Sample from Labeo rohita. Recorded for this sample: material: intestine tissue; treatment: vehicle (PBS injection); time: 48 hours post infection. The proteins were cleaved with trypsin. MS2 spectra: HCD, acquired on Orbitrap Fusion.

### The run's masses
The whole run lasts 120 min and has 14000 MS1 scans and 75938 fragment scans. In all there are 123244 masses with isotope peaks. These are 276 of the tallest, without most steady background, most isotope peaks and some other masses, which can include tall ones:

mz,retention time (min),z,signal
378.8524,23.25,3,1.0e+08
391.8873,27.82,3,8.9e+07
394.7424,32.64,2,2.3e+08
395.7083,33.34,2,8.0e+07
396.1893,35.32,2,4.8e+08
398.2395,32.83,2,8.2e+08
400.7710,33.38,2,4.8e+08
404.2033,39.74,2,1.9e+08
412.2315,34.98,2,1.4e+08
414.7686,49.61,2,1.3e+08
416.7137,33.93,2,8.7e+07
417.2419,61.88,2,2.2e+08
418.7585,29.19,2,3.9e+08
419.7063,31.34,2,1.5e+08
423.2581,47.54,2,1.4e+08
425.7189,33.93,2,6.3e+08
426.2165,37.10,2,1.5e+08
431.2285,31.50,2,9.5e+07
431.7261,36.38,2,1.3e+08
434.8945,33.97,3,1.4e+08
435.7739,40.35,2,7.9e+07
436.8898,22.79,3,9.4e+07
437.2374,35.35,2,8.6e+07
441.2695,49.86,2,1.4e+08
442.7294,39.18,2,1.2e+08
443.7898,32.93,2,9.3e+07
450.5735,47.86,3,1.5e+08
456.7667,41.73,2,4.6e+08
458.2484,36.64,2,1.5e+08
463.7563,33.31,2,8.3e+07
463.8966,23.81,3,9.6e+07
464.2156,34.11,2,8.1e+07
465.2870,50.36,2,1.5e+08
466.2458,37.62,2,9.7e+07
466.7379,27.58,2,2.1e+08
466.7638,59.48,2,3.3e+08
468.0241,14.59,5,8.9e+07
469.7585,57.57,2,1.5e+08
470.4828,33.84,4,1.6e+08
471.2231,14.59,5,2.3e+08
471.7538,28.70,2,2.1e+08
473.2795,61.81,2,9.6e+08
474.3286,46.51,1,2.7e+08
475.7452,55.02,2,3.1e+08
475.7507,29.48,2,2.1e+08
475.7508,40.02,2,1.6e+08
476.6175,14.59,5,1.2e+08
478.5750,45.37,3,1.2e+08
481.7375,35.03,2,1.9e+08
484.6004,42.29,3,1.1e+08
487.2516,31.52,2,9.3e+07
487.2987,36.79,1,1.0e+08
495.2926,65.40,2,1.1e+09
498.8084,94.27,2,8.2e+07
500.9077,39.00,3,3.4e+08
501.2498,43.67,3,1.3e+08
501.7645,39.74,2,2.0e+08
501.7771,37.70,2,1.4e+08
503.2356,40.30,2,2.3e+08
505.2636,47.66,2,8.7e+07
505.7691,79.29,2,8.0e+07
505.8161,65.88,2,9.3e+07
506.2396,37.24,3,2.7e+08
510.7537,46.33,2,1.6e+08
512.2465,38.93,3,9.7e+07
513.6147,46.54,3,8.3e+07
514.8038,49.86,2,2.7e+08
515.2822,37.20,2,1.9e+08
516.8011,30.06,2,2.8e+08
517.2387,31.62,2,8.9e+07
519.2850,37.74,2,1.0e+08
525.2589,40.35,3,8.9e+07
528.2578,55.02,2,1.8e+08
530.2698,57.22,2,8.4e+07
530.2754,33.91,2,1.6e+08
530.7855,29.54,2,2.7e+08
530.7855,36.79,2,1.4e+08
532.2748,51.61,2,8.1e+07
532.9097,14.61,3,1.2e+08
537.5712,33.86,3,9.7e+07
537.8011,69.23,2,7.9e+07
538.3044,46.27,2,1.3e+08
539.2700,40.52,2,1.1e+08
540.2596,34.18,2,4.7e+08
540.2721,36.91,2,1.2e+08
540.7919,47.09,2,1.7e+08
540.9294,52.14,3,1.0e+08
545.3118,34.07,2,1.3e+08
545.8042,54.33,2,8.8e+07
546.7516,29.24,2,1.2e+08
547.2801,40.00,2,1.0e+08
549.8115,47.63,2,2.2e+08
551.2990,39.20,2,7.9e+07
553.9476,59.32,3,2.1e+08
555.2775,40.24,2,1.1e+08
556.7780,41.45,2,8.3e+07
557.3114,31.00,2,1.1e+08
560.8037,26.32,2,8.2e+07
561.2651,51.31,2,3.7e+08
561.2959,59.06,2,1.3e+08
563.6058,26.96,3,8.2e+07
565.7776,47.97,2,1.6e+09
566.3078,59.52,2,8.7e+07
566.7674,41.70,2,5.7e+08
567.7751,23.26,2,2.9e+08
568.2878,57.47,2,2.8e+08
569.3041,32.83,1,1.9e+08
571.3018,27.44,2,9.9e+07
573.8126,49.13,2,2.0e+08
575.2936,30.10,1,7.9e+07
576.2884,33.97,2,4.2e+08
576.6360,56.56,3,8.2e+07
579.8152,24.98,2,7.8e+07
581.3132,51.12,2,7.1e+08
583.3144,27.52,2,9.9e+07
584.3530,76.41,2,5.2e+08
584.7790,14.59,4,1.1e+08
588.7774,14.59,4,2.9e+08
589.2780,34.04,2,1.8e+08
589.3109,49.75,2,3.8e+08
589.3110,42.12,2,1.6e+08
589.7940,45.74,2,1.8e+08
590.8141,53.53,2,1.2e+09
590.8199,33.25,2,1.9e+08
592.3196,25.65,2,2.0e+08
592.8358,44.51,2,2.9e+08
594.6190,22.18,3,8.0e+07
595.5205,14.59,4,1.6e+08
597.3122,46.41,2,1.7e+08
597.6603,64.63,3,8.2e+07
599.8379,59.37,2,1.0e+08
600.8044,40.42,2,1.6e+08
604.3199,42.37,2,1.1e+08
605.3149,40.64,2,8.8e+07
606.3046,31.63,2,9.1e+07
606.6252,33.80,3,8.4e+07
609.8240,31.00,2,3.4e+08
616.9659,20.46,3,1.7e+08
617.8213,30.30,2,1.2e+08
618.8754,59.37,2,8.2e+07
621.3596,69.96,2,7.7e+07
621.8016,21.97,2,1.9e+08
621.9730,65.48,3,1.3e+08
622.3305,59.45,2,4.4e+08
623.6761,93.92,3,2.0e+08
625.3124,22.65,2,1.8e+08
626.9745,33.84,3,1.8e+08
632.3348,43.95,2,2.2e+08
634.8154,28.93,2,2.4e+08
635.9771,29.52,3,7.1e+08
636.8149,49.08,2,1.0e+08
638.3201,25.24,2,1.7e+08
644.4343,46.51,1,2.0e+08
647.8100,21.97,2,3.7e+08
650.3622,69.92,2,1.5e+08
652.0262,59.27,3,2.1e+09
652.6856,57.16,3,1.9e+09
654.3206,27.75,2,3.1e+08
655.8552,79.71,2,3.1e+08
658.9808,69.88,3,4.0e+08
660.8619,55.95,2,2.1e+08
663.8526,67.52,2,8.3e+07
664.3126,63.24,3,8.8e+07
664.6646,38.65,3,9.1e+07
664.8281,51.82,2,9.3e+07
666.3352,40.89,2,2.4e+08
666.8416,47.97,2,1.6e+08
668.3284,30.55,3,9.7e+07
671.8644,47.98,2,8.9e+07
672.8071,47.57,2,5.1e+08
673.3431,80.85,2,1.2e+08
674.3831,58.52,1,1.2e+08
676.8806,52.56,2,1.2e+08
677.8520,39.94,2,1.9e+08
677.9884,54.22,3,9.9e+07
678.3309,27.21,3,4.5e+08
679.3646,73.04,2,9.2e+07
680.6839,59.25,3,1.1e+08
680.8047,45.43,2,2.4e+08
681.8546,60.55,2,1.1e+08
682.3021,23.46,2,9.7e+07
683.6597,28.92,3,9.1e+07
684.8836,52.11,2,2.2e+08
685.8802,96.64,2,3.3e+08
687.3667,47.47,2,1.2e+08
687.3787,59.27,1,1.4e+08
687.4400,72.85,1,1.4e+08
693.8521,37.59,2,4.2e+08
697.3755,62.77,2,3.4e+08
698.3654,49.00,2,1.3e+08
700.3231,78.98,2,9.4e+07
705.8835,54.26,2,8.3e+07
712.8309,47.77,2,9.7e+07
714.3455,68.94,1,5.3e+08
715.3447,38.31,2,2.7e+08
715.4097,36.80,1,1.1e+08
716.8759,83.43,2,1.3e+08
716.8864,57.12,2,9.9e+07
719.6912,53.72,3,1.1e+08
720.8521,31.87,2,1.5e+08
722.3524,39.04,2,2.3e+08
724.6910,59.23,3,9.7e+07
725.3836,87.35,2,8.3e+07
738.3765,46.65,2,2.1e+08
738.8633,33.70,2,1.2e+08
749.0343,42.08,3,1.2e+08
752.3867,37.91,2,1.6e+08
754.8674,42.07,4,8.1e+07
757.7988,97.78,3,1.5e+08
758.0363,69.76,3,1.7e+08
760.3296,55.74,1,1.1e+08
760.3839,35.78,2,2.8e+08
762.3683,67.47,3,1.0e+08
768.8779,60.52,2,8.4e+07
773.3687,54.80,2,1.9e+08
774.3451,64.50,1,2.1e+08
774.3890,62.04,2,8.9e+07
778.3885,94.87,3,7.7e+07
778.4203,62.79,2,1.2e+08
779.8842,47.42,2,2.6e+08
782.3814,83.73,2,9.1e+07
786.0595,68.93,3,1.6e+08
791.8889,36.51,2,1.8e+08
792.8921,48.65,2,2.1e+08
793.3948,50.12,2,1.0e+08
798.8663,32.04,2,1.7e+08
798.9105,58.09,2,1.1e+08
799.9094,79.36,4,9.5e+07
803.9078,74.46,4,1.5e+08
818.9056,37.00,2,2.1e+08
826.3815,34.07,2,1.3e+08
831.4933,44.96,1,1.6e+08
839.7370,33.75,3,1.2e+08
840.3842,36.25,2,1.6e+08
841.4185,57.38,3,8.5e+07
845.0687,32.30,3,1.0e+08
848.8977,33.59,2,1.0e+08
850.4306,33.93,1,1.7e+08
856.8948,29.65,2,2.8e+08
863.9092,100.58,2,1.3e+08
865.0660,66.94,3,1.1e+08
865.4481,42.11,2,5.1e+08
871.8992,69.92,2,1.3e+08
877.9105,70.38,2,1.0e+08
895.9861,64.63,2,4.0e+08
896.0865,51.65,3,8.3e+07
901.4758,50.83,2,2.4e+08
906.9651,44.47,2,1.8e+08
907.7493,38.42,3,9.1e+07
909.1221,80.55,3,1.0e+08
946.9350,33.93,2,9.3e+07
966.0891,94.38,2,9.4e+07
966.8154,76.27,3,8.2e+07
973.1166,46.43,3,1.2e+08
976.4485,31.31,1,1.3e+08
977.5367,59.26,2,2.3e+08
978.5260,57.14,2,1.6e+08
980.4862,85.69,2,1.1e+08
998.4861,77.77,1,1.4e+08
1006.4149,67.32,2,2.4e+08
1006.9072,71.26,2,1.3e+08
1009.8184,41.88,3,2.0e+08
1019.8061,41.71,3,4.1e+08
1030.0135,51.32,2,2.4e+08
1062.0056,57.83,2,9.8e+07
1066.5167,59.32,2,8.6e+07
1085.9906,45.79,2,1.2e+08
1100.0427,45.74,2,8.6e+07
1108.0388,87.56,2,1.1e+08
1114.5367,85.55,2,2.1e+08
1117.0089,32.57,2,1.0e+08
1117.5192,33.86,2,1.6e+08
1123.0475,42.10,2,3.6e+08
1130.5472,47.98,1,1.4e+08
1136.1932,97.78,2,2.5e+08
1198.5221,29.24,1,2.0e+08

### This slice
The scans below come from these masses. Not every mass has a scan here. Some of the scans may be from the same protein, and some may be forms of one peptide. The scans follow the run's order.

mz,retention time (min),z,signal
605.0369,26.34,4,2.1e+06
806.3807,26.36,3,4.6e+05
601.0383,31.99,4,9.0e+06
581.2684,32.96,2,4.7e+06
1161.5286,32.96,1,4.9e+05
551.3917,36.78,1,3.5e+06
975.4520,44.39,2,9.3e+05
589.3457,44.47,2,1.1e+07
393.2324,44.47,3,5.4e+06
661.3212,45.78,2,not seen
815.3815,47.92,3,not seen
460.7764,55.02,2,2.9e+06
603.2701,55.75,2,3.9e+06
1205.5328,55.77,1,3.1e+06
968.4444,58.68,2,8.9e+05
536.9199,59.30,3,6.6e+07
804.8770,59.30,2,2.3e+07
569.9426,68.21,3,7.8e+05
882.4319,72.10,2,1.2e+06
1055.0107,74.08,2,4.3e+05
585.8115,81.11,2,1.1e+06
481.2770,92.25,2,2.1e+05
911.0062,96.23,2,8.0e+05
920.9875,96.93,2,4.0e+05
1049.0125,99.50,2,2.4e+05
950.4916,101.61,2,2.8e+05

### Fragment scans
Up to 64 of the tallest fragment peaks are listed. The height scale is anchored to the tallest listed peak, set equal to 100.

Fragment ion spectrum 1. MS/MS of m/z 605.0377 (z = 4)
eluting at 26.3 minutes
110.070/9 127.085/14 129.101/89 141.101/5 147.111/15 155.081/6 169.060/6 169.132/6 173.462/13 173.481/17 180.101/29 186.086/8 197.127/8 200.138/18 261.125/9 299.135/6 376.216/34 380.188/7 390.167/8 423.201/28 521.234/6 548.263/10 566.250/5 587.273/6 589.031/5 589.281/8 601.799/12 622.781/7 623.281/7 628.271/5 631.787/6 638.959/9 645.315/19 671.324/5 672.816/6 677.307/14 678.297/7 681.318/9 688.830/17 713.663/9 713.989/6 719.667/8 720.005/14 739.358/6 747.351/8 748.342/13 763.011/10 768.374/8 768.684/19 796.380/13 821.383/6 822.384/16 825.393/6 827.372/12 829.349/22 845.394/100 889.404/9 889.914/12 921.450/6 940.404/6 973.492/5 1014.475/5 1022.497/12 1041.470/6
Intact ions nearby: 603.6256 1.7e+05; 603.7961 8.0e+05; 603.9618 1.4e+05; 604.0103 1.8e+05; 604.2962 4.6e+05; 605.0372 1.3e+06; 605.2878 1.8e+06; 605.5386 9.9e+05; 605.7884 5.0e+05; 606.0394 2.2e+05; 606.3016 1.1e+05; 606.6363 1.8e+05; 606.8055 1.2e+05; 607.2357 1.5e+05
Rank 1: LM[Oxidation]ELHGEGGTSSGTAKPAEGDTGAK
How sure: 99%
Labelled peaks: {"imm(H)": 110.070, "y1-H2O+": 129.101, "y1+": 147.111, "y4-NH3++": 180.101, "b2-CH4SO+": 197.127, "y2-H2O+": 200.138, "b2+": 261.125, "y4+": 376.216, "internal ELH": 380.188, "b3+": 390.167, "y9++": 423.201, "b10++": 521.234, "y6+": 548.263, "prec-CH4SO++++": 589.031, "prec-CH4SO++++ isotope": 589.281, "y13++": 601.799, "y21+++": 638.959, "y14++": 645.315, "y7+": 677.307, "b14-H2O++": 678.297, "y15++": 688.830, "y23+++": 719.667, "y23+++ isotope": 720.005, "y16++": 739.358, "y8+": 748.342, "y24+++": 768.684, "y18++": 796.380, "y9-H2O+": 827.372, "y9+": 845.394, "y20++": 889.404, "b9+": 940.404, "y10+": 973.492, "y22++": 1014.475, "b10+": 1041.470}

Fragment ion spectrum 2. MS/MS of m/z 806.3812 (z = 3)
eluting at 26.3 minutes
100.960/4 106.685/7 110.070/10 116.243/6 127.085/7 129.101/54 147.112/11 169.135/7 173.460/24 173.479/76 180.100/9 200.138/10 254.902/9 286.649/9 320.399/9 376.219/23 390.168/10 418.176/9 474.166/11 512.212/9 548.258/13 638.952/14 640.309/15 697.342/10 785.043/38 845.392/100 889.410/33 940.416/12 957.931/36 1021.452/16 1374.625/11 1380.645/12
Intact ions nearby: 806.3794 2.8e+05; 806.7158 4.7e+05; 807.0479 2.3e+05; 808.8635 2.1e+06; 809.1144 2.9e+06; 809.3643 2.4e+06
Same neutral mass as scan 1, in a different charge state and at about the same time. Recurring here: scan 1's b3+, b9+, y1+, y4+, y6+, y9+ and y20++.
Rank 1: LM[Oxidation]ELHGEGGTSSGTAKPAEGDTGAK
How sure: 90%
Labelled peaks: {"imm(H)": 110.070, "y1-H2O+": 129.101, "y1+": 147.112, "y4-NH3++": 180.100, "y2-H2O+": 200.138, "y4+": 376.219, "b3+": 390.168, "y6+": 548.258, "b5+": 640.309, "b6+": 697.342, "prec-CH4SO+++": 785.043, "y9+": 845.392, "y20++": 889.410, "b9+": 940.416, "y21++": 957.931, "b21++": 1021.452}

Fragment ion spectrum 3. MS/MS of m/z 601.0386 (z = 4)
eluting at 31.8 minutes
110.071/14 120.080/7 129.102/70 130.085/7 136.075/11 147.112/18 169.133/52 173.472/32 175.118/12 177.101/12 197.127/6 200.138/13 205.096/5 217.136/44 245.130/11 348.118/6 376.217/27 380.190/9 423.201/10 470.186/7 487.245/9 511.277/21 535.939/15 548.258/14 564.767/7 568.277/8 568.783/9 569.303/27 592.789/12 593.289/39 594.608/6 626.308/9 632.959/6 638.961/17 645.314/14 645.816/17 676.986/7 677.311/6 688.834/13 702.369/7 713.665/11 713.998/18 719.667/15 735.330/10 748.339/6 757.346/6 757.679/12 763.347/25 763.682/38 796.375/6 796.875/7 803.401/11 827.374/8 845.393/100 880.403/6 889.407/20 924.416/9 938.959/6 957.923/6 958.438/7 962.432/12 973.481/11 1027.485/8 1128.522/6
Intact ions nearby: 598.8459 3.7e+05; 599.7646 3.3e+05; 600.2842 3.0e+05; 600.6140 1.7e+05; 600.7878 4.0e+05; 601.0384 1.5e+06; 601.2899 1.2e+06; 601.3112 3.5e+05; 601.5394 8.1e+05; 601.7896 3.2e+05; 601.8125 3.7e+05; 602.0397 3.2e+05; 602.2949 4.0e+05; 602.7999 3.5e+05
Compared with scan 1, the neutral mass is about 16.00 Da lighter. Recurring here: scan 1's y9++, y10+, y14++, y15++, y18++, y20++, y21+++ and y23+++. Shifted by that mass, divided by the ion's charge: scan 1's b2+ to 245.130, b9+ to 924.416, y24+++ to 763.347.
Rank 1: LMELHGEGGTSSGTAKPAEGDTGAK
How sure: 99%
Labelled peaks: {"imm(H)": 110.071, "y1-H2O+": 129.102, "y1-NH3+": 130.085, "y1+": 147.112, "y2-H2O+": 200.138, "a2+": 217.136, "b2+": 245.130, "y4+": 376.217, "internal ELH": 380.190, "y9++": 423.201, "internal PAEGD": 470.186, "y10++": 487.245, "y6+": 548.258, "y12-NH3++": 564.767, "y13-H2O++": 592.789, "y13-NH3++": 593.289, "y21+++": 638.961, "y14++": 645.314, "y14++ isotope": 645.816, "y7+": 677.311, "y15++": 688.834, "y23+++": 719.667, "y8+": 748.339, "y24+++": 763.347, "y24+++ isotope": 763.682, "y18++": 796.375, "y18++ isotope": 796.875, "y9-H2O+": 827.374, "y9+": 845.393, "y20-H2O++": 880.403, "y20++": 889.407, "b9+": 924.416, "y21++": 957.923, "y10+": 973.481, "y11-NH3+": 1027.485}

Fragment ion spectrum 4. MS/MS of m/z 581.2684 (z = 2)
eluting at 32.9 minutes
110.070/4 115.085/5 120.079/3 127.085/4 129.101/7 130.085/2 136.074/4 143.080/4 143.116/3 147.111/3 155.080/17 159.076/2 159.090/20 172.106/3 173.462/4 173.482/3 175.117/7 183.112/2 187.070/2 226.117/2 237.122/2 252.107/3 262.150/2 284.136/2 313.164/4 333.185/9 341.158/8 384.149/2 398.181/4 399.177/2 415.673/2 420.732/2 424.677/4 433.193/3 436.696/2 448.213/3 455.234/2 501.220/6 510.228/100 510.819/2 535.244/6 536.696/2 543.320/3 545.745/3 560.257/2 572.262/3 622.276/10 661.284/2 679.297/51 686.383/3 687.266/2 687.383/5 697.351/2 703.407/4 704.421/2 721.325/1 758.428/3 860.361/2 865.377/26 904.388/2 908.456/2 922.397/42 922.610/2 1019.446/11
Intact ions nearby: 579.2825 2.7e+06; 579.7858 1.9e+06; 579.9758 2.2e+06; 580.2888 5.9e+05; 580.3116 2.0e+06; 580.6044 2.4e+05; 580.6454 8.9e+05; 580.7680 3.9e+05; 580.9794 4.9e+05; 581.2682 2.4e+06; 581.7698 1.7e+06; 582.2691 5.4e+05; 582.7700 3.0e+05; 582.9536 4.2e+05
Rank 1: AAPGWGSSDASR
How sure: 99%
Labelled peaks: {"a2+": 115.085, "internal PG-CO": 127.085, "b2+": 143.080, "internal PG": 155.080, "internal AS": 159.076, "imm(W)": 159.090, "y1+": 175.117, "internal DA": 187.070, "internal APG": 226.117, "y2+": 262.150, "y3+": 333.185, "internal PGW": 341.158, "internal PGWG": 398.181, "y8-NH3++": 424.677, "y8++": 433.193, "y4+": 448.213, "y10-H2O++": 501.220, "y10++": 510.228, "y5+": 535.244, "y11++": 545.745, "prec-H2O++": 572.262, "y6+": 622.276, "y7-H2O+": 661.284, "y7+": 679.297, "y8+": 865.377, "y9-H2O+": 904.388, "y9+": 922.397, "y10+": 1019.446}

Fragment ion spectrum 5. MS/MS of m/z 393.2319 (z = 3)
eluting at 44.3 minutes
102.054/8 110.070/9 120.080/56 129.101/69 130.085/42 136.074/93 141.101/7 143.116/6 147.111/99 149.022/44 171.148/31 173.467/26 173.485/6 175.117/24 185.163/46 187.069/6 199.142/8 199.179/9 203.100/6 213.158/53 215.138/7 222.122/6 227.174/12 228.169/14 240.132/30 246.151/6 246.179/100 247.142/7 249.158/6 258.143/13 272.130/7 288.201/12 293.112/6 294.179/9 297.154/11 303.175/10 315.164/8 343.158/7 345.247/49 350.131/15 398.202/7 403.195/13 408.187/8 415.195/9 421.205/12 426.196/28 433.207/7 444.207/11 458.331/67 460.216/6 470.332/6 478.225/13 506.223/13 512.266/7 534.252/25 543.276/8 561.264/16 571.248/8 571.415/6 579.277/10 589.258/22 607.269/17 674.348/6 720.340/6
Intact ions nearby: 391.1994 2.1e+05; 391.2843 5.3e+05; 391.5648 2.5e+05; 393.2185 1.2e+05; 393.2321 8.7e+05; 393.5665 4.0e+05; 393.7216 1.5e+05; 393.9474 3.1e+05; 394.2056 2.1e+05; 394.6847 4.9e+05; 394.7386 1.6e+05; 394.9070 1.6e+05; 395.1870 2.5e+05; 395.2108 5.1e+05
Rank 1: EKGEYILVVK
How sure: 99%
Labelled peaks: {"a1+": 102.054, "y1-H2O+": 129.101, "y1-NH3+": 130.085, "imm(Y)": 136.074, "y1+": 147.111, "internal VV-CO": 171.148, "internal LV-CO": 185.163, "internal GE": 187.069, "internal VV": 199.142, "internal IL-CO": 199.179, "internal LV": 213.158, "internal IL": 227.174, "y2-H2O+": 228.169, "b2-H2O+": 240.132, "y2+": 246.179, "b2+": 258.143, "internal EY": 293.112, "b3-H2O+": 297.154, "b3+": 315.164, "y3+": 345.247, "internal GEY": 350.131, "b4-H2O+": 426.196, "b4+": 444.207, "y4+": 458.331, "internal KGEY": 478.225, "y5+": 571.415, "a5+": 579.277, "b5-H2O+": 589.258, "b5+": 607.269}

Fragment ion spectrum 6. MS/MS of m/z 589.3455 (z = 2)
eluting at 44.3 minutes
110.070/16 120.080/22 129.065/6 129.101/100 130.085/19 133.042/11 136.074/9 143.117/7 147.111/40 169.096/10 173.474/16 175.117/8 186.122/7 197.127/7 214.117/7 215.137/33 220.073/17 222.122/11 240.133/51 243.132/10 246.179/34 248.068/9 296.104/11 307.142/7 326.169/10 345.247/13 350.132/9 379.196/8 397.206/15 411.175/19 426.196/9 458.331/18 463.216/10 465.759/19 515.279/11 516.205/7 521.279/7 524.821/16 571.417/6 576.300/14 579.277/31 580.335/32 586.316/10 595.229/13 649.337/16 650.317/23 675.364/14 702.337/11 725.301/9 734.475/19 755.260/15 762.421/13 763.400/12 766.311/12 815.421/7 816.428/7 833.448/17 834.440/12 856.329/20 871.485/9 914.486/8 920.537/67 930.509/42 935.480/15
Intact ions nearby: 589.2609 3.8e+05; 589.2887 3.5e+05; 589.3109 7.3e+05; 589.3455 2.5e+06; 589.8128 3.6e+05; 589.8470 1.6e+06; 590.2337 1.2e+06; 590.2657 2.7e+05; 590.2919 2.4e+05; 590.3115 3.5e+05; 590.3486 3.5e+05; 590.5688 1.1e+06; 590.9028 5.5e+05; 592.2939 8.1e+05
The same neutral mass as scan 5, at another charge and at about the same time. Shared peaks include scan 5's y1+, y2+, y3+, y4+ and y5+.
Rank 1: EKGEYILVVK
How sure: 99%
Labelled peaks: {"y1-H2O+": 129.101, "y1-NH3+": 130.085, "imm(Y)": 136.074, "y1+": 147.111, "b2-H2O+": 240.133, "y2+": 246.179, "y3+": 345.247, "internal GEY": 350.132, "b4-H2O+": 426.196, "y4+": 458.331, "internal GEYI": 463.216, "y9++": 524.821, "y5+": 571.417, "prec-H2O++": 580.335, "b6-H2O+": 702.337, "y6+": 734.475, "b7-H2O+": 815.421, "b8-H2O+": 914.486, "y8+": 920.537}
Further peaks fit a co-eluting peptide: C[Carbamidomethyl]SPALQAQFR [z=2] - y1+ 175.117, b2+ 248.068, y4+ 521.279, y5+ 649.337, y6+ 762.421, y8+ 930.509

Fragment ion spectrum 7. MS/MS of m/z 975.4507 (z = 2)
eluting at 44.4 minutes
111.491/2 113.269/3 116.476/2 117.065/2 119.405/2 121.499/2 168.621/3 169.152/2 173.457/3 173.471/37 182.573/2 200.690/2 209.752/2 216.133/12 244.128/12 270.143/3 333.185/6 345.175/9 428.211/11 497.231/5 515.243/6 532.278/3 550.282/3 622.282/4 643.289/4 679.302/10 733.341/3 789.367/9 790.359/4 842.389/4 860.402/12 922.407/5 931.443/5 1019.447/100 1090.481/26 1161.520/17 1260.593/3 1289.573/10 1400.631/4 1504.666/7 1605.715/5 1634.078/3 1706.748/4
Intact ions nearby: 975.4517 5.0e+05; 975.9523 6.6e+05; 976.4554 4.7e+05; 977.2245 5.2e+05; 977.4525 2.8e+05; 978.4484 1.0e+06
Compared with scan 4, the neutral mass is about 788.36 Da heavier. Recurring here: scan 4's y3+, y6+, y7+, y9+ and y10+. Moved by the same mass: that scan's b2+ to 931.443 (b9+ here).
Rank 1: [Carbamidomethyl]-SVTTSQQAAPGWGSSDASR
How sure: 70%
Labelled peaks: {"a1+": 117.065, "a2+": 216.133, "b2+": 244.128, "y3+": 333.185, "b3+": 345.175, "b4-H2O+": 428.211, "b5-H2O+": 515.243, "y6+": 622.282, "y7+": 679.302, "b7+": 789.367, "b8-H2O+": 842.389, "b8+": 860.402, "y9+": 922.407, "b9+": 931.443, "y10+": 1019.447, "y11+": 1090.481, "y12+": 1161.520, "y13+": 1289.573, "y15+": 1504.666, "y16+": 1605.715, "y17+": 1706.748}

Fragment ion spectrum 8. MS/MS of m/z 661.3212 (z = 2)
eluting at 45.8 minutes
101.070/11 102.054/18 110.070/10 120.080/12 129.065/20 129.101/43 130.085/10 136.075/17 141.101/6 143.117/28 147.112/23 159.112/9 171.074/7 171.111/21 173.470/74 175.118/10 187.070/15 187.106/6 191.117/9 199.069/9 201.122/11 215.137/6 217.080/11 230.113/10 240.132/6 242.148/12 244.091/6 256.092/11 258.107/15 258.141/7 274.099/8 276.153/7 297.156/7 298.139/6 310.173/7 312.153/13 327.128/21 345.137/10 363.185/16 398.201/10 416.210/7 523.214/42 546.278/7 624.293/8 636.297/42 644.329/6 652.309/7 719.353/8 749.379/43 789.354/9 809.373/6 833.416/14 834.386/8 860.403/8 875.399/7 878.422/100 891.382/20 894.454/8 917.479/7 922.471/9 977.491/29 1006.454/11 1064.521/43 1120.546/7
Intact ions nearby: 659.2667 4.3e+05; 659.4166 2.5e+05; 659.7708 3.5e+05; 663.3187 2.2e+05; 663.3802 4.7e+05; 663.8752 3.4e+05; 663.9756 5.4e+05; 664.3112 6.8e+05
Rank 1: AGESVEIIC[Carbamidomethyl]SEK
How sure: 99%
Labelled peaks: {"a2+": 101.070, "imm(E)": 102.054, "b2+": 129.065, "y1-H2O+": 129.101, "y1-NH3+": 130.085, "y1+": 147.112, "internal SV-CO": 159.112, "internal GE": 187.070, "internal SV": 187.106, "internal ES-H2O": 199.069, "internal ES": 217.080, "a3+": 230.113, "internal GES-H2O": 256.092, "b3+": 258.107, "y2-H2O+": 258.141, "internal GES": 274.099, "y2+": 276.153, "b4-H2O+": 327.128, "b4+": 345.137, "y3+": 363.185, "y4+": 523.214, "y5+": 636.297, "prec-H2O++": 652.309, "y6+": 749.379, "y7+": 878.422, "y8+": 977.491, "y9+": 1064.521}

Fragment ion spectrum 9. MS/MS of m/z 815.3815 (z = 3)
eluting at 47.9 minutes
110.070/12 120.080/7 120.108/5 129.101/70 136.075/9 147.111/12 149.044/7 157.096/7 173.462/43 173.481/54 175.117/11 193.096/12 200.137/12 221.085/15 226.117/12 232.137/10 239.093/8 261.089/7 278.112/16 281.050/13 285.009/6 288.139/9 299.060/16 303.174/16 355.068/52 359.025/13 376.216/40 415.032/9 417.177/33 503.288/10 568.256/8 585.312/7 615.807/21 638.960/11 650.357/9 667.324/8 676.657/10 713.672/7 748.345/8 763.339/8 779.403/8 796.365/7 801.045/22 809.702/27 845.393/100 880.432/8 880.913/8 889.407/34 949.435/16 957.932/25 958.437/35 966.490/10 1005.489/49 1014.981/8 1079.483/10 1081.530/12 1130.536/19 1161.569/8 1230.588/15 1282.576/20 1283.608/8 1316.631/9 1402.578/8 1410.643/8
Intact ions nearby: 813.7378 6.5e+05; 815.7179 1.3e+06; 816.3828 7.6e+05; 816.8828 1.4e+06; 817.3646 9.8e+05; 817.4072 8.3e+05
Rank 1: [Carbamyl]-LMELHGEGGTSSGTAKPAEGDTGAK
How sure: 35%
Labelled peaks: {"imm(H)": 110.070, "a1+": 129.101, "y1+": 147.111, "b1+": 157.096, "y2-H2O+": 200.137, "internal ME": 261.089, "b2+": 288.139, "y4+": 376.216, "b3+": 417.177, "b5+": 667.324, "y22+++": 676.657, "y8+": 748.345, "prec-NH3+++": 809.702, "y9+": 845.393, "y20++": 889.407, "y21++": 957.932, "y21++ isotope": 958.437}

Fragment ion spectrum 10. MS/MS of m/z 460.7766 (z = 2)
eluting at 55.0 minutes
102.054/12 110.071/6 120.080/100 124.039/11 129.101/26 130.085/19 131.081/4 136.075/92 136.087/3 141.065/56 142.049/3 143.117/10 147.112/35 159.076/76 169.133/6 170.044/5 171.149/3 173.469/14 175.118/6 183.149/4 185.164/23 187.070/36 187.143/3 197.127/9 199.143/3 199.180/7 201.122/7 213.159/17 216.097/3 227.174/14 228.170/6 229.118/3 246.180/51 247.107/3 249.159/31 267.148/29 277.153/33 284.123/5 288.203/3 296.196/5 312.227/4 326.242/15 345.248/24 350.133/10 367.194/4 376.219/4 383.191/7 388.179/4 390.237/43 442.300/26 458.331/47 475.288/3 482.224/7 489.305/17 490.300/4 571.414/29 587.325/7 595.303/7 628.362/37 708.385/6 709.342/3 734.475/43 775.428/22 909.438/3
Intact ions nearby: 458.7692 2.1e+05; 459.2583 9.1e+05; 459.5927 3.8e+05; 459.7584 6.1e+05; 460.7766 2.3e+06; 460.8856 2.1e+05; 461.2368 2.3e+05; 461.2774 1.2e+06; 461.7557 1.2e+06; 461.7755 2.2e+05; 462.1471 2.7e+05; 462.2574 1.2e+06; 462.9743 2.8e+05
Compared with scan 5, the neutral mass is about 257.14 Da lighter. Recurring here: that scan's y1+, y2+, y3+, y4+ and y5+. Shifted by that mass: scan 5's b4+ to 187.070 (b2+ here), b5+ to 350.133 (b3+ here).
Rank 1: GEYILVVK
How sure: 99%
Labelled peaks: {"imm(E)": 102.054, "y1-H2O+": 129.101, "y1-NH3+": 130.085, "imm(Y)": 136.075, "y1+": 147.112, "a2+": 159.076, "b2+": 187.070, "y2-H2O+": 228.170, "y2+": 246.180, "internal LVV": 312.227, "internal ILV": 326.242, "y3+": 345.248, "b3+": 350.133, "internal YIL": 390.237, "y4+": 458.331, "internal YILV": 489.305, "y5+": 571.414, "y6+": 734.475}

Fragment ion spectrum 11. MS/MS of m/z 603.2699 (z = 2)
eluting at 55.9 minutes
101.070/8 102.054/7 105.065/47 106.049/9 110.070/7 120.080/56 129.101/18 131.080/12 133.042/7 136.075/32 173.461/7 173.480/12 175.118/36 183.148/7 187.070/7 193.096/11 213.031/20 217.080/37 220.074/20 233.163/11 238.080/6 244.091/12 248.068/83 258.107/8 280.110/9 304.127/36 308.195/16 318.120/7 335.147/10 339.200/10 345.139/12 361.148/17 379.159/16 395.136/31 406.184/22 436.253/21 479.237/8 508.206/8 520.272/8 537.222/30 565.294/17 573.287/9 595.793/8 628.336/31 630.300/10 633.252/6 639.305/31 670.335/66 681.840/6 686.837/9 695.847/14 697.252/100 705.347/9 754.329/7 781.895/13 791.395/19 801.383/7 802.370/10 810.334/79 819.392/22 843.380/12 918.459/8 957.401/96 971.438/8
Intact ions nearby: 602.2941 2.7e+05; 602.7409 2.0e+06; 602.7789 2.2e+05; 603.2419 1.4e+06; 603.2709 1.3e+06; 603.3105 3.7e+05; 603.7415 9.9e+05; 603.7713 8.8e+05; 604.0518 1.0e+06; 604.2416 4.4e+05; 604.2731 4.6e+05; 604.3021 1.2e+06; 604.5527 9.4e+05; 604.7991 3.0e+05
Rank 1: ADGYEPPIQES
How sure: 99%
Labelled peaks: {"imm(Q)": 101.070, "imm(E)": 102.054, "y1+": 106.049, "imm(Y)": 136.075, "b2+": 187.070, "y2-H2O+": 217.080, "b3+": 244.091, "y3-H2O+": 345.139, "y5+": 573.287, "b6+": 633.252, "y6+": 670.335, "b8+": 843.380, "b9+": 971.438}

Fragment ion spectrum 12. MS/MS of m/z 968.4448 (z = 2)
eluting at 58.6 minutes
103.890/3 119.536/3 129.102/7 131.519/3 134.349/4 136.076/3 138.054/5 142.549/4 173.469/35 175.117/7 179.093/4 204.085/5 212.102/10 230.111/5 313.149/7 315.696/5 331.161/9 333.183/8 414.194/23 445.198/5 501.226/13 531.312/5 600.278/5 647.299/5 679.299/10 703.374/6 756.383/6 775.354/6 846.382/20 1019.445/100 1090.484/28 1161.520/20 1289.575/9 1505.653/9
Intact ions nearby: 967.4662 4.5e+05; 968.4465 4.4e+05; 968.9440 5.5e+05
Compared with scan 4, the neutral mass is about 774.35 Da heavier. Recurring here: that scan's y1+, y3+, y7+ and y10+.
Rank 1: [Carbamyl]-SVTTSQQAAPGWGSSDASR
How sure: 90%
Labelled peaks: {"y1+": 175.117, "b2-H2O+": 212.102, "b2+": 230.111, "b3-H2O+": 313.149, "b3+": 331.161, "y3+": 333.183, "b4-H2O+": 414.194, "internal TSQQ": 445.198, "b5-H2O+": 501.226, "b6+": 647.299, "y7+": 679.299, "b7+": 775.354, "b8+": 846.382, "y10+": 1019.445, "y11+": 1090.484, "y12+": 1161.520, "y13+": 1289.575}

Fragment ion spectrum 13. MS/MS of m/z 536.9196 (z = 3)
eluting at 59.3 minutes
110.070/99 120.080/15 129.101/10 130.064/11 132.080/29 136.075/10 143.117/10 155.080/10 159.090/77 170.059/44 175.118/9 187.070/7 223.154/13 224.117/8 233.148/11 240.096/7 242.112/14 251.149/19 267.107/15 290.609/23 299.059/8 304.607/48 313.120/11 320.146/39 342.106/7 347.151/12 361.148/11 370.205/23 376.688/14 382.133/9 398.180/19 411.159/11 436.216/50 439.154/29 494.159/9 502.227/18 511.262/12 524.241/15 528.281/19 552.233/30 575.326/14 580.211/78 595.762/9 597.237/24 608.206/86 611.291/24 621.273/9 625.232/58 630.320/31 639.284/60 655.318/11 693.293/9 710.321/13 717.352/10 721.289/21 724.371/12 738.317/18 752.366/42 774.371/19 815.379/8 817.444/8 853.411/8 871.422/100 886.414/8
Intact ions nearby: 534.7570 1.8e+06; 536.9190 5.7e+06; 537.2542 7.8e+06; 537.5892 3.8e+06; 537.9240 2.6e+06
Rank 1: WGDEHIPGSPYHIT
How sure: 99%
Labelled peaks: {"imm(H)": 110.070, "imm(Y)": 136.075, "imm(W)": 159.090, "y2+": 233.148, "internal PGS": 242.112, "b5++": 313.120, "y3+": 370.205, "internal DEH": 382.133, "internal PYH": 398.180, "y8++": 436.216, "internal GDEH": 439.154, "internal PGSPY": 502.227, "internal PYHI": 511.262, "a5+": 597.237, "b5+": 625.232, "y5+": 630.320, "internal PGSPYH": 639.284, "a6+": 710.321, "y6+": 717.352, "b6+": 738.317, "y7+": 774.371, "y8-H2O+": 853.411, "y8+": 871.422}

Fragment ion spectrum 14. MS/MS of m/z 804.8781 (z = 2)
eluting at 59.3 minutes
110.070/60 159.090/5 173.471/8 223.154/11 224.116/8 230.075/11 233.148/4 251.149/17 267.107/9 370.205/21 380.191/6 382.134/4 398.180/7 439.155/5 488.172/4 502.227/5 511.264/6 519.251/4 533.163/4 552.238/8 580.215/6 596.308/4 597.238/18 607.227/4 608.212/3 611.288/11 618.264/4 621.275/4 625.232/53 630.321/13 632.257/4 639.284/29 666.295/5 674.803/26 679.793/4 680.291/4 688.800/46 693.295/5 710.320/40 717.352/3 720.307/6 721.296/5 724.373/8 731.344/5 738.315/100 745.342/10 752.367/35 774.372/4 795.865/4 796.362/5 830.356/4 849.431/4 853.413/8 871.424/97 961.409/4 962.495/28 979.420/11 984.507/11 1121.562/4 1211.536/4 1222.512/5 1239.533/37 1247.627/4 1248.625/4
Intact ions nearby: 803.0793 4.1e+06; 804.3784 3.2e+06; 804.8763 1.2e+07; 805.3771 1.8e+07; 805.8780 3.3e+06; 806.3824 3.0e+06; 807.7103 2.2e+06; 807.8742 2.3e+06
Same neutral mass as scan 13, at another charge and at about the same time. Shared peaks include that scan's b5+, b6+, y2+, y3+, y5+, y6+, y7+ and y8+.
Rank 1: WGDEHIPGSPYHIT
How sure: 99%
Labelled peaks: {"imm(H)": 110.070, "imm(W)": 159.090, "internal HI-CO": 223.154, "y2+": 233.148, "internal HI": 251.149, "internal EH": 267.107, "y3+": 370.205, "internal EHI": 380.191, "internal DEH": 382.134, "internal PYH": 398.180, "internal GDEH": 439.155, "b4+": 488.172, "internal PGSPY": 502.227, "internal PYHI": 511.264, "a5+": 597.238, "b5-H2O+": 607.227, "b5+": 625.232, "y5+": 630.321, "internal PGSPYH": 639.284, "b12-H2O++": 679.793, "b12-H2O++ isotope": 680.291, "b12++": 688.800, "a6+": 710.320, "y6+": 717.352, "b6-H2O+": 720.307, "b6+": 738.315, "b13++": 745.342, "y7+": 774.372, "prec-H2O++": 795.865, "prec-NH3++": 796.362, "y8-H2O+": 853.413, "y8+": 871.424, "b9-H2O+": 961.409, "b9+": 979.420, "y9+": 984.507, "y10+": 1121.562, "a11+": 1211.536, "b11+": 1239.533}

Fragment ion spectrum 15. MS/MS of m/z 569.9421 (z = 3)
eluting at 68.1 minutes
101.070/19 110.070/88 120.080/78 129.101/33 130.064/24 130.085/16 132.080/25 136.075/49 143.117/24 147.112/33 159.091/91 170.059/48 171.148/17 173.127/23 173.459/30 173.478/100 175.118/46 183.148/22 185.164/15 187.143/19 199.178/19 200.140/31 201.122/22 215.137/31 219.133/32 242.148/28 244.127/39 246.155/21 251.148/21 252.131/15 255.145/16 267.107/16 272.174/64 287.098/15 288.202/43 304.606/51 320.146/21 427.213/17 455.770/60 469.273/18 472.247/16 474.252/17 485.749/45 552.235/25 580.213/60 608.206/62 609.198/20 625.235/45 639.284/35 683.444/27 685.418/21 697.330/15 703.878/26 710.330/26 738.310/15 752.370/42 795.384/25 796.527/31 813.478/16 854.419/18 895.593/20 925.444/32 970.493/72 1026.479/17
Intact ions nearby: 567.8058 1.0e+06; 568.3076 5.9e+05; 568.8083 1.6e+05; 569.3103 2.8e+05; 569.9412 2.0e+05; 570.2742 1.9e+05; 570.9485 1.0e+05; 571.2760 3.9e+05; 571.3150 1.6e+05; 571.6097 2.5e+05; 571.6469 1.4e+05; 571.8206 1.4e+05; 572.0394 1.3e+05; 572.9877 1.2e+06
Compared with scan 14, the neutral mass is about 99.06 Da heavier. The peaks in common include that scan's b5+ and b6+. Shifted by that mass: that scan's y3+ to 469.273 (y4+ here), y8+ to 970.493 (y9+ here).
Rank 1: WGDEHIPGSPYHITV
How sure: 90%
Labelled peaks: {"imm(H)": 110.070, "imm(Y)": 136.075, "imm(W)": 159.091, "y2-H2O+": 201.122, "y2+": 219.133, "y4+": 469.273, "y9++": 485.749, "b5+": 625.235, "internal PGSPYH": 639.284, "b6+": 738.310, "y9+": 970.493}

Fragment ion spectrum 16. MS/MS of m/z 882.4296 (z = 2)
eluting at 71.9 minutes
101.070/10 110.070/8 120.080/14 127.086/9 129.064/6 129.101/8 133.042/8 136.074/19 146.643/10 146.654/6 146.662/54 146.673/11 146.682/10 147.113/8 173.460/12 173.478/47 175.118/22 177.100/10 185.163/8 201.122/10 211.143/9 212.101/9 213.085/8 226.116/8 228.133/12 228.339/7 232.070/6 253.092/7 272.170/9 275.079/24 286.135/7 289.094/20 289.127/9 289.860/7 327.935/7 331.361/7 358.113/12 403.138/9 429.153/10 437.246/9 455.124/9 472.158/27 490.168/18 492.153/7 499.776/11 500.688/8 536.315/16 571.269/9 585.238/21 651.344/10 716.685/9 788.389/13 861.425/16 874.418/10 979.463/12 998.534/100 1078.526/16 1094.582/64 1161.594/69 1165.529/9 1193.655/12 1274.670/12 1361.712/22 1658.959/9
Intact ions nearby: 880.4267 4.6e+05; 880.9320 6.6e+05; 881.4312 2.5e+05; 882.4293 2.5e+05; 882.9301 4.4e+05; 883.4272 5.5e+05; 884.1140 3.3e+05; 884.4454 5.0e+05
Rank 1: [Carbamyl]-AC[Carbamidomethyl]QSIYPLHDVYVR
How sure: 85%
Labelled peaks: {"imm(Q)": 101.070, "imm(H)": 110.070, "imm(C(cam))": 133.042, "imm(Y)": 136.074, "y1+": 175.118, "internal SI": 201.122, "internal PL": 211.143, "internal HD": 253.092, "b2+": 275.079, "internal C[Carbamidomethyl]Q": 289.094, "b3+": 403.138, "y3+": 437.246, "b4-H2O+": 472.158, "b4+": 490.168, "y8++": 499.776, "y4+": 536.315, "b5-H2O+": 585.238, "y5+": 651.344, "y6+": 788.389, "y8+": 998.534, "y9+": 1161.594, "y10+": 1274.670, "y11+": 1361.712}

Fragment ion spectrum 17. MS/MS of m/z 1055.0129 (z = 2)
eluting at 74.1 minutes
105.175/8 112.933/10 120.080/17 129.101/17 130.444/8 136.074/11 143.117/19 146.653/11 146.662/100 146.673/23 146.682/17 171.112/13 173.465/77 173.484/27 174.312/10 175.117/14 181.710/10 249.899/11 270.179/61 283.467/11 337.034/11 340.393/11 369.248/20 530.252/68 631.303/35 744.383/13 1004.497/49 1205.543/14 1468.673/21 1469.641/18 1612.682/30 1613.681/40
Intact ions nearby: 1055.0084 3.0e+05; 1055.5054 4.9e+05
Rank 1: GLVVQGSN[Deamidated]GEYPYLTPEER
How sure: 90%
Labelled peaks: {"imm(Y)": 136.074, "a2+": 143.117, "b2+": 171.112, "y1+": 175.117, "b3+": 270.179, "b4+": 369.248, "y4+": 530.252, "y5+": 631.303, "y6+": 744.383, "y8+": 1004.497, "y14+": 1612.682, "y14+ isotope": 1613.681}

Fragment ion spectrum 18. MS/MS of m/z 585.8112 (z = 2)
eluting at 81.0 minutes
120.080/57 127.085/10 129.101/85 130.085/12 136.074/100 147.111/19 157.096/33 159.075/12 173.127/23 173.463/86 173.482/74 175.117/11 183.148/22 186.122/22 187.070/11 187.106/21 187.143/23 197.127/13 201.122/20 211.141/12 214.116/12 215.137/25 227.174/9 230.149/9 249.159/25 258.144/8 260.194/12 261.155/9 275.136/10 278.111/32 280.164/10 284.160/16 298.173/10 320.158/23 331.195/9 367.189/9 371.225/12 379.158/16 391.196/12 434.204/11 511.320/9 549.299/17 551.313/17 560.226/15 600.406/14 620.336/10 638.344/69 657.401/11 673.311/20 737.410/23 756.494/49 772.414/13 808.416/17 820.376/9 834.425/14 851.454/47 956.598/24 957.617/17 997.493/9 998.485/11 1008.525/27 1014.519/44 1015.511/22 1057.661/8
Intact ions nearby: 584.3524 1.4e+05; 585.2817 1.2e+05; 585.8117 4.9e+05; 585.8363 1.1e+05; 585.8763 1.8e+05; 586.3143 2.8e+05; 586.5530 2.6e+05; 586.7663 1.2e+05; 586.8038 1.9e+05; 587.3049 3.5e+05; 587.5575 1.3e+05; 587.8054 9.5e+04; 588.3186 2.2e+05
Rank 1: [Carbamyl]-LYNVSYQLK
How sure: 85%
Labelled peaks: {"a1+": 129.101, "y1-NH3+": 130.085, "imm(Y)": 136.074, "y1+": 147.111, "b1+": 157.096, "y2+": 260.194, "b2+": 320.158, "y3-NH3+": 371.225, "internal SYQ": 379.158, "b3+": 434.204, "y4+": 551.313, "y5-H2O+": 620.336, "y5+": 638.344, "y6+": 737.410, "y7-NH3+": 834.425, "y7+": 851.454, "y8-NH3+": 997.493, "y8+": 1014.519}

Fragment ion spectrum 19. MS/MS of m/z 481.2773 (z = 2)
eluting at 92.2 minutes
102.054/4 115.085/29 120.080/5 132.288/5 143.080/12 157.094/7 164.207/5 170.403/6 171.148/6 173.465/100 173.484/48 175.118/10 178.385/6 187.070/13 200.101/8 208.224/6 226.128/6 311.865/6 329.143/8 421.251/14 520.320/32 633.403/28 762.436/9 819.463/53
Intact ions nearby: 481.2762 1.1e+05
Rank 1: [Carbamyl]-VGEIVVFR
How sure: 85%
Labelled peaks: {"imm(E)": 102.054, "a1+": 115.085, "imm(F)": 120.080, "b1+": 143.080, "y1+": 175.118, "internal GE": 187.070, "b2+": 200.101, "b3+": 329.143, "y3+": 421.251, "y4+": 520.320, "y5+": 633.403, "y6+": 762.436, "y7+": 819.463}

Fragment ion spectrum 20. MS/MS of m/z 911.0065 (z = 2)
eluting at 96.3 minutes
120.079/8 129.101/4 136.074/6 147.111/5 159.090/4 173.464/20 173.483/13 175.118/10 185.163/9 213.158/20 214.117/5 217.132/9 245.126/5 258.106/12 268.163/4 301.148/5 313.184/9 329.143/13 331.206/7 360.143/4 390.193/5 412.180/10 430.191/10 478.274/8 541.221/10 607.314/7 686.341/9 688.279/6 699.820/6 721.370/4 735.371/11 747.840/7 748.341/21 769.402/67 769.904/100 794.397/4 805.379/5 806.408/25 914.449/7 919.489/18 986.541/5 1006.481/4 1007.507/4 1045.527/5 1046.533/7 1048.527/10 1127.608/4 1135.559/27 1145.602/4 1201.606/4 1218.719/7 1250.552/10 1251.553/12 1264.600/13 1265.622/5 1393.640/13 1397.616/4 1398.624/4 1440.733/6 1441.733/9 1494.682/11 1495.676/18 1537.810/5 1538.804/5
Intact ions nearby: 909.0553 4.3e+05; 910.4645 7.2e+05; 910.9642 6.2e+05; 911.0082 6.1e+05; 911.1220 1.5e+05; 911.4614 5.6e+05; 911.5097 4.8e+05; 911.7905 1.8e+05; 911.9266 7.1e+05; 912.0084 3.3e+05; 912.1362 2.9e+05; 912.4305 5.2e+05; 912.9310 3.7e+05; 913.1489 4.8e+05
Rank 1: LGIPPEEVLELLQNEK
How sure: 60%
Labelled peaks: {"y1-H2O+": 129.101, "y1+": 147.111, "y3+": 390.193, "y13++": 769.402, "y13++ isotope": 769.904, "y8+": 986.541, "y12+": 1440.733, "y12+ isotope": 1441.733, "y13+": 1537.810, "y13+ isotope": 1538.804}

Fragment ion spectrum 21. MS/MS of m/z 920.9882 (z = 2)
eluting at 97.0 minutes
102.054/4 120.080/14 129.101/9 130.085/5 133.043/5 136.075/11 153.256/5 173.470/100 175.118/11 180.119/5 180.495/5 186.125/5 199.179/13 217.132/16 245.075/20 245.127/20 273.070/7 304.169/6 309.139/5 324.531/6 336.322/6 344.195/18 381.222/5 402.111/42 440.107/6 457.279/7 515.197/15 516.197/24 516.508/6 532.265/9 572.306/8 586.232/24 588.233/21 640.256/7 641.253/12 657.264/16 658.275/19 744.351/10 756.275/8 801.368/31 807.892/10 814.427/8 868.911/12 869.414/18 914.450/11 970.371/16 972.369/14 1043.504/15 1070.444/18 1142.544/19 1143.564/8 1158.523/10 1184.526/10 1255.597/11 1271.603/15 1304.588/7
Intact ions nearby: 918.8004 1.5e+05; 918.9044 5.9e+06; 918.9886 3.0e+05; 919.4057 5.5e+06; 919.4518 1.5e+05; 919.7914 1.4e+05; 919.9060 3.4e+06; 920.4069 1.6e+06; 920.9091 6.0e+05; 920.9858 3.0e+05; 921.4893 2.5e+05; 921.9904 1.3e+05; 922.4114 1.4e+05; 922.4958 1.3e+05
Rank 1: not identified

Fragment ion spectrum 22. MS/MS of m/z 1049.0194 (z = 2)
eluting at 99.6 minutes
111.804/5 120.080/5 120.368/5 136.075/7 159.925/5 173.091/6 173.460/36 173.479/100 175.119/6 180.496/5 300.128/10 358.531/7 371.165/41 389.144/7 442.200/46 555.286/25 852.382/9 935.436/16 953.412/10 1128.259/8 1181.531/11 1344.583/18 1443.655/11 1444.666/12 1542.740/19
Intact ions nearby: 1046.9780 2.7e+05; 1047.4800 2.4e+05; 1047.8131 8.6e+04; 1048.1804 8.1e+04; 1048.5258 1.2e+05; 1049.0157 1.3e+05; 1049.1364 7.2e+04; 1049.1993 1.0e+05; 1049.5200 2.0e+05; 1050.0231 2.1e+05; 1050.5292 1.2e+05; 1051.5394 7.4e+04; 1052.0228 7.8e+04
Rank 1: QQNALSPC[Carbamidomethyl]VDAIIFYTEK
How sure: 25%
Labelled peaks: {"imm(F)": 120.080, "imm(Y)": 136.075, "b3+": 371.165, "b4+": 442.200, "b5+": 555.286, "y13+": 1542.740}

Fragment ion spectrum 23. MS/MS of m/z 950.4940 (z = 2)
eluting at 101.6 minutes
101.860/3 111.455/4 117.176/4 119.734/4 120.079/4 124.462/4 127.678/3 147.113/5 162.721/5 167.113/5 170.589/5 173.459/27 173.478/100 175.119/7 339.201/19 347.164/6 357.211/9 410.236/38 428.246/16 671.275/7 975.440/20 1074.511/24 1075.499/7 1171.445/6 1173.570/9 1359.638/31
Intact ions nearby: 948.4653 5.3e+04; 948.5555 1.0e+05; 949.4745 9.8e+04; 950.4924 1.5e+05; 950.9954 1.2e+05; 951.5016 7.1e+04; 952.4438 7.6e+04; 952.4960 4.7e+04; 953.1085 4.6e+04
Rank 1: unassigned

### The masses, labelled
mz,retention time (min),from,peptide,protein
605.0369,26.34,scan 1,LM[Oxidation]ELHGEGGTSSGTAKPAEGDTGAK,RPS3A
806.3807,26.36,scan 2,LM[Oxidation]ELHGEGGTSSGTAKPAEGDTGAK,RPS3A
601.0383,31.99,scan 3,LMELHGEGGTSSGTAKPAEGDTGAK,RPS3A
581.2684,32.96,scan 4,AAPGWGSSDASR,Filamin-A-like isoform X2 (A0A498MUQ8)
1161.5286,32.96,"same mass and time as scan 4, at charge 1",AAPGWGSSDASR,Filamin-A-like isoform X2 (A0A498MUQ8)
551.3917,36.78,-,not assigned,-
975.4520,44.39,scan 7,[Carbamidomethyl]-SVTTSQQAAPGWGSSDASR (uncertain),"Filamin-A-like isoform X2 (A0A498MUQ8), if the peptide is right"
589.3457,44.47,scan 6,EKGEYILVVK,Filamin-A-like isoform X2 (A0A498MUQ8)
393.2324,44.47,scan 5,EKGEYILVVK,Filamin-A-like isoform X2 (A0A498MUQ8)
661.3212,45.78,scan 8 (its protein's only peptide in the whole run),AGESVEIIC[Carbamidomethyl]SEK,Nuclear egress protein 2 (A0ABQ8L3A7) (rests on one peptide)
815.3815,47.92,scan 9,[Carbamyl]-LMELHGEGGTSSGTAKPAEGDTGAK (only a guess),"RPS3A, if the peptide is right"
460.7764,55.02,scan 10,GEYILVVK,Filamin-A-like isoform X2 (A0A498MUQ8)
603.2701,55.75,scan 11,ADGYEPPIQES,RPS3A
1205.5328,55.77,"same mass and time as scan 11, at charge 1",ADGYEPPIQES,RPS3A
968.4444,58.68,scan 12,[Carbamyl]-SVTTSQQAAPGWGSSDASR,Filamin-A-like isoform X2 (A0A498MUQ8)
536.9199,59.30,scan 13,WGDEHIPGSPYHIT,Filamin-A-like isoform X2 (A0A498MUQ8)
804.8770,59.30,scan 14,WGDEHIPGSPYHIT,Filamin-A-like isoform X2 (A0A498MUQ8)
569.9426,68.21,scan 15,WGDEHIPGSPYHITV,Filamin-A-like isoform X2 (A0A498MUQ8)
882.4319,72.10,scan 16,[Carbamyl]-AC[Carbamidomethyl]QSIYPLHDVYVR,RPS3A
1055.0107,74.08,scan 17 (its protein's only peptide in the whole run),GLVVQGSN[Deamidated]GEYPYLTPEER,"4-hydroxy-2-oxoglutarate aldolase, mitochondrial (A0A498MAV9) (rests on one peptide)"
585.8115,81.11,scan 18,[Carbamyl]-LYNVSYQLK,Filamin-A-like isoform X2 (A0A498MUQ8)
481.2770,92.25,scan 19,[Carbamyl]-VGEIVVFR,signal peptidase I (A0A498LAI4)
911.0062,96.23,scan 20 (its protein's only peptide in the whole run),LGIPPEEVLELLQNEK (uncertain),"Secretogranin-2-like protein (A0A498N5P8), if the peptide is right (rests on one peptide)"
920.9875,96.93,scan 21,not assigned,-
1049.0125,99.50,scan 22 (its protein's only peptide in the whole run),QQNALSPC[Carbamidomethyl]VDAIIFYTEK (only a guess),"C-C motif chemokine 8-like isoform X1 (A0A498NN45), if the peptide is right (rests on one peptide)"
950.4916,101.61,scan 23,not assigned,-

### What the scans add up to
- Scans 1, 2, 3, 11 and 16: 3 peptides of Small ribosomal subunit protein eS1 (RPS3A, A0A498LV15). These scans cover residues 200-213, 228-252 and 256-266 of its 267 residues. Scan 9 may belong here too.
- Scans 4, 5, 6, 10, 12, 13, 14, 15 and 18: 7 peptides of Filamin-A-like isoform X2 (ROHU_022969, A0A498MUQ8). These scans cover residues 2382-2400 and 2454-2487 of its 2487 residues. Scan 7 may belong here too.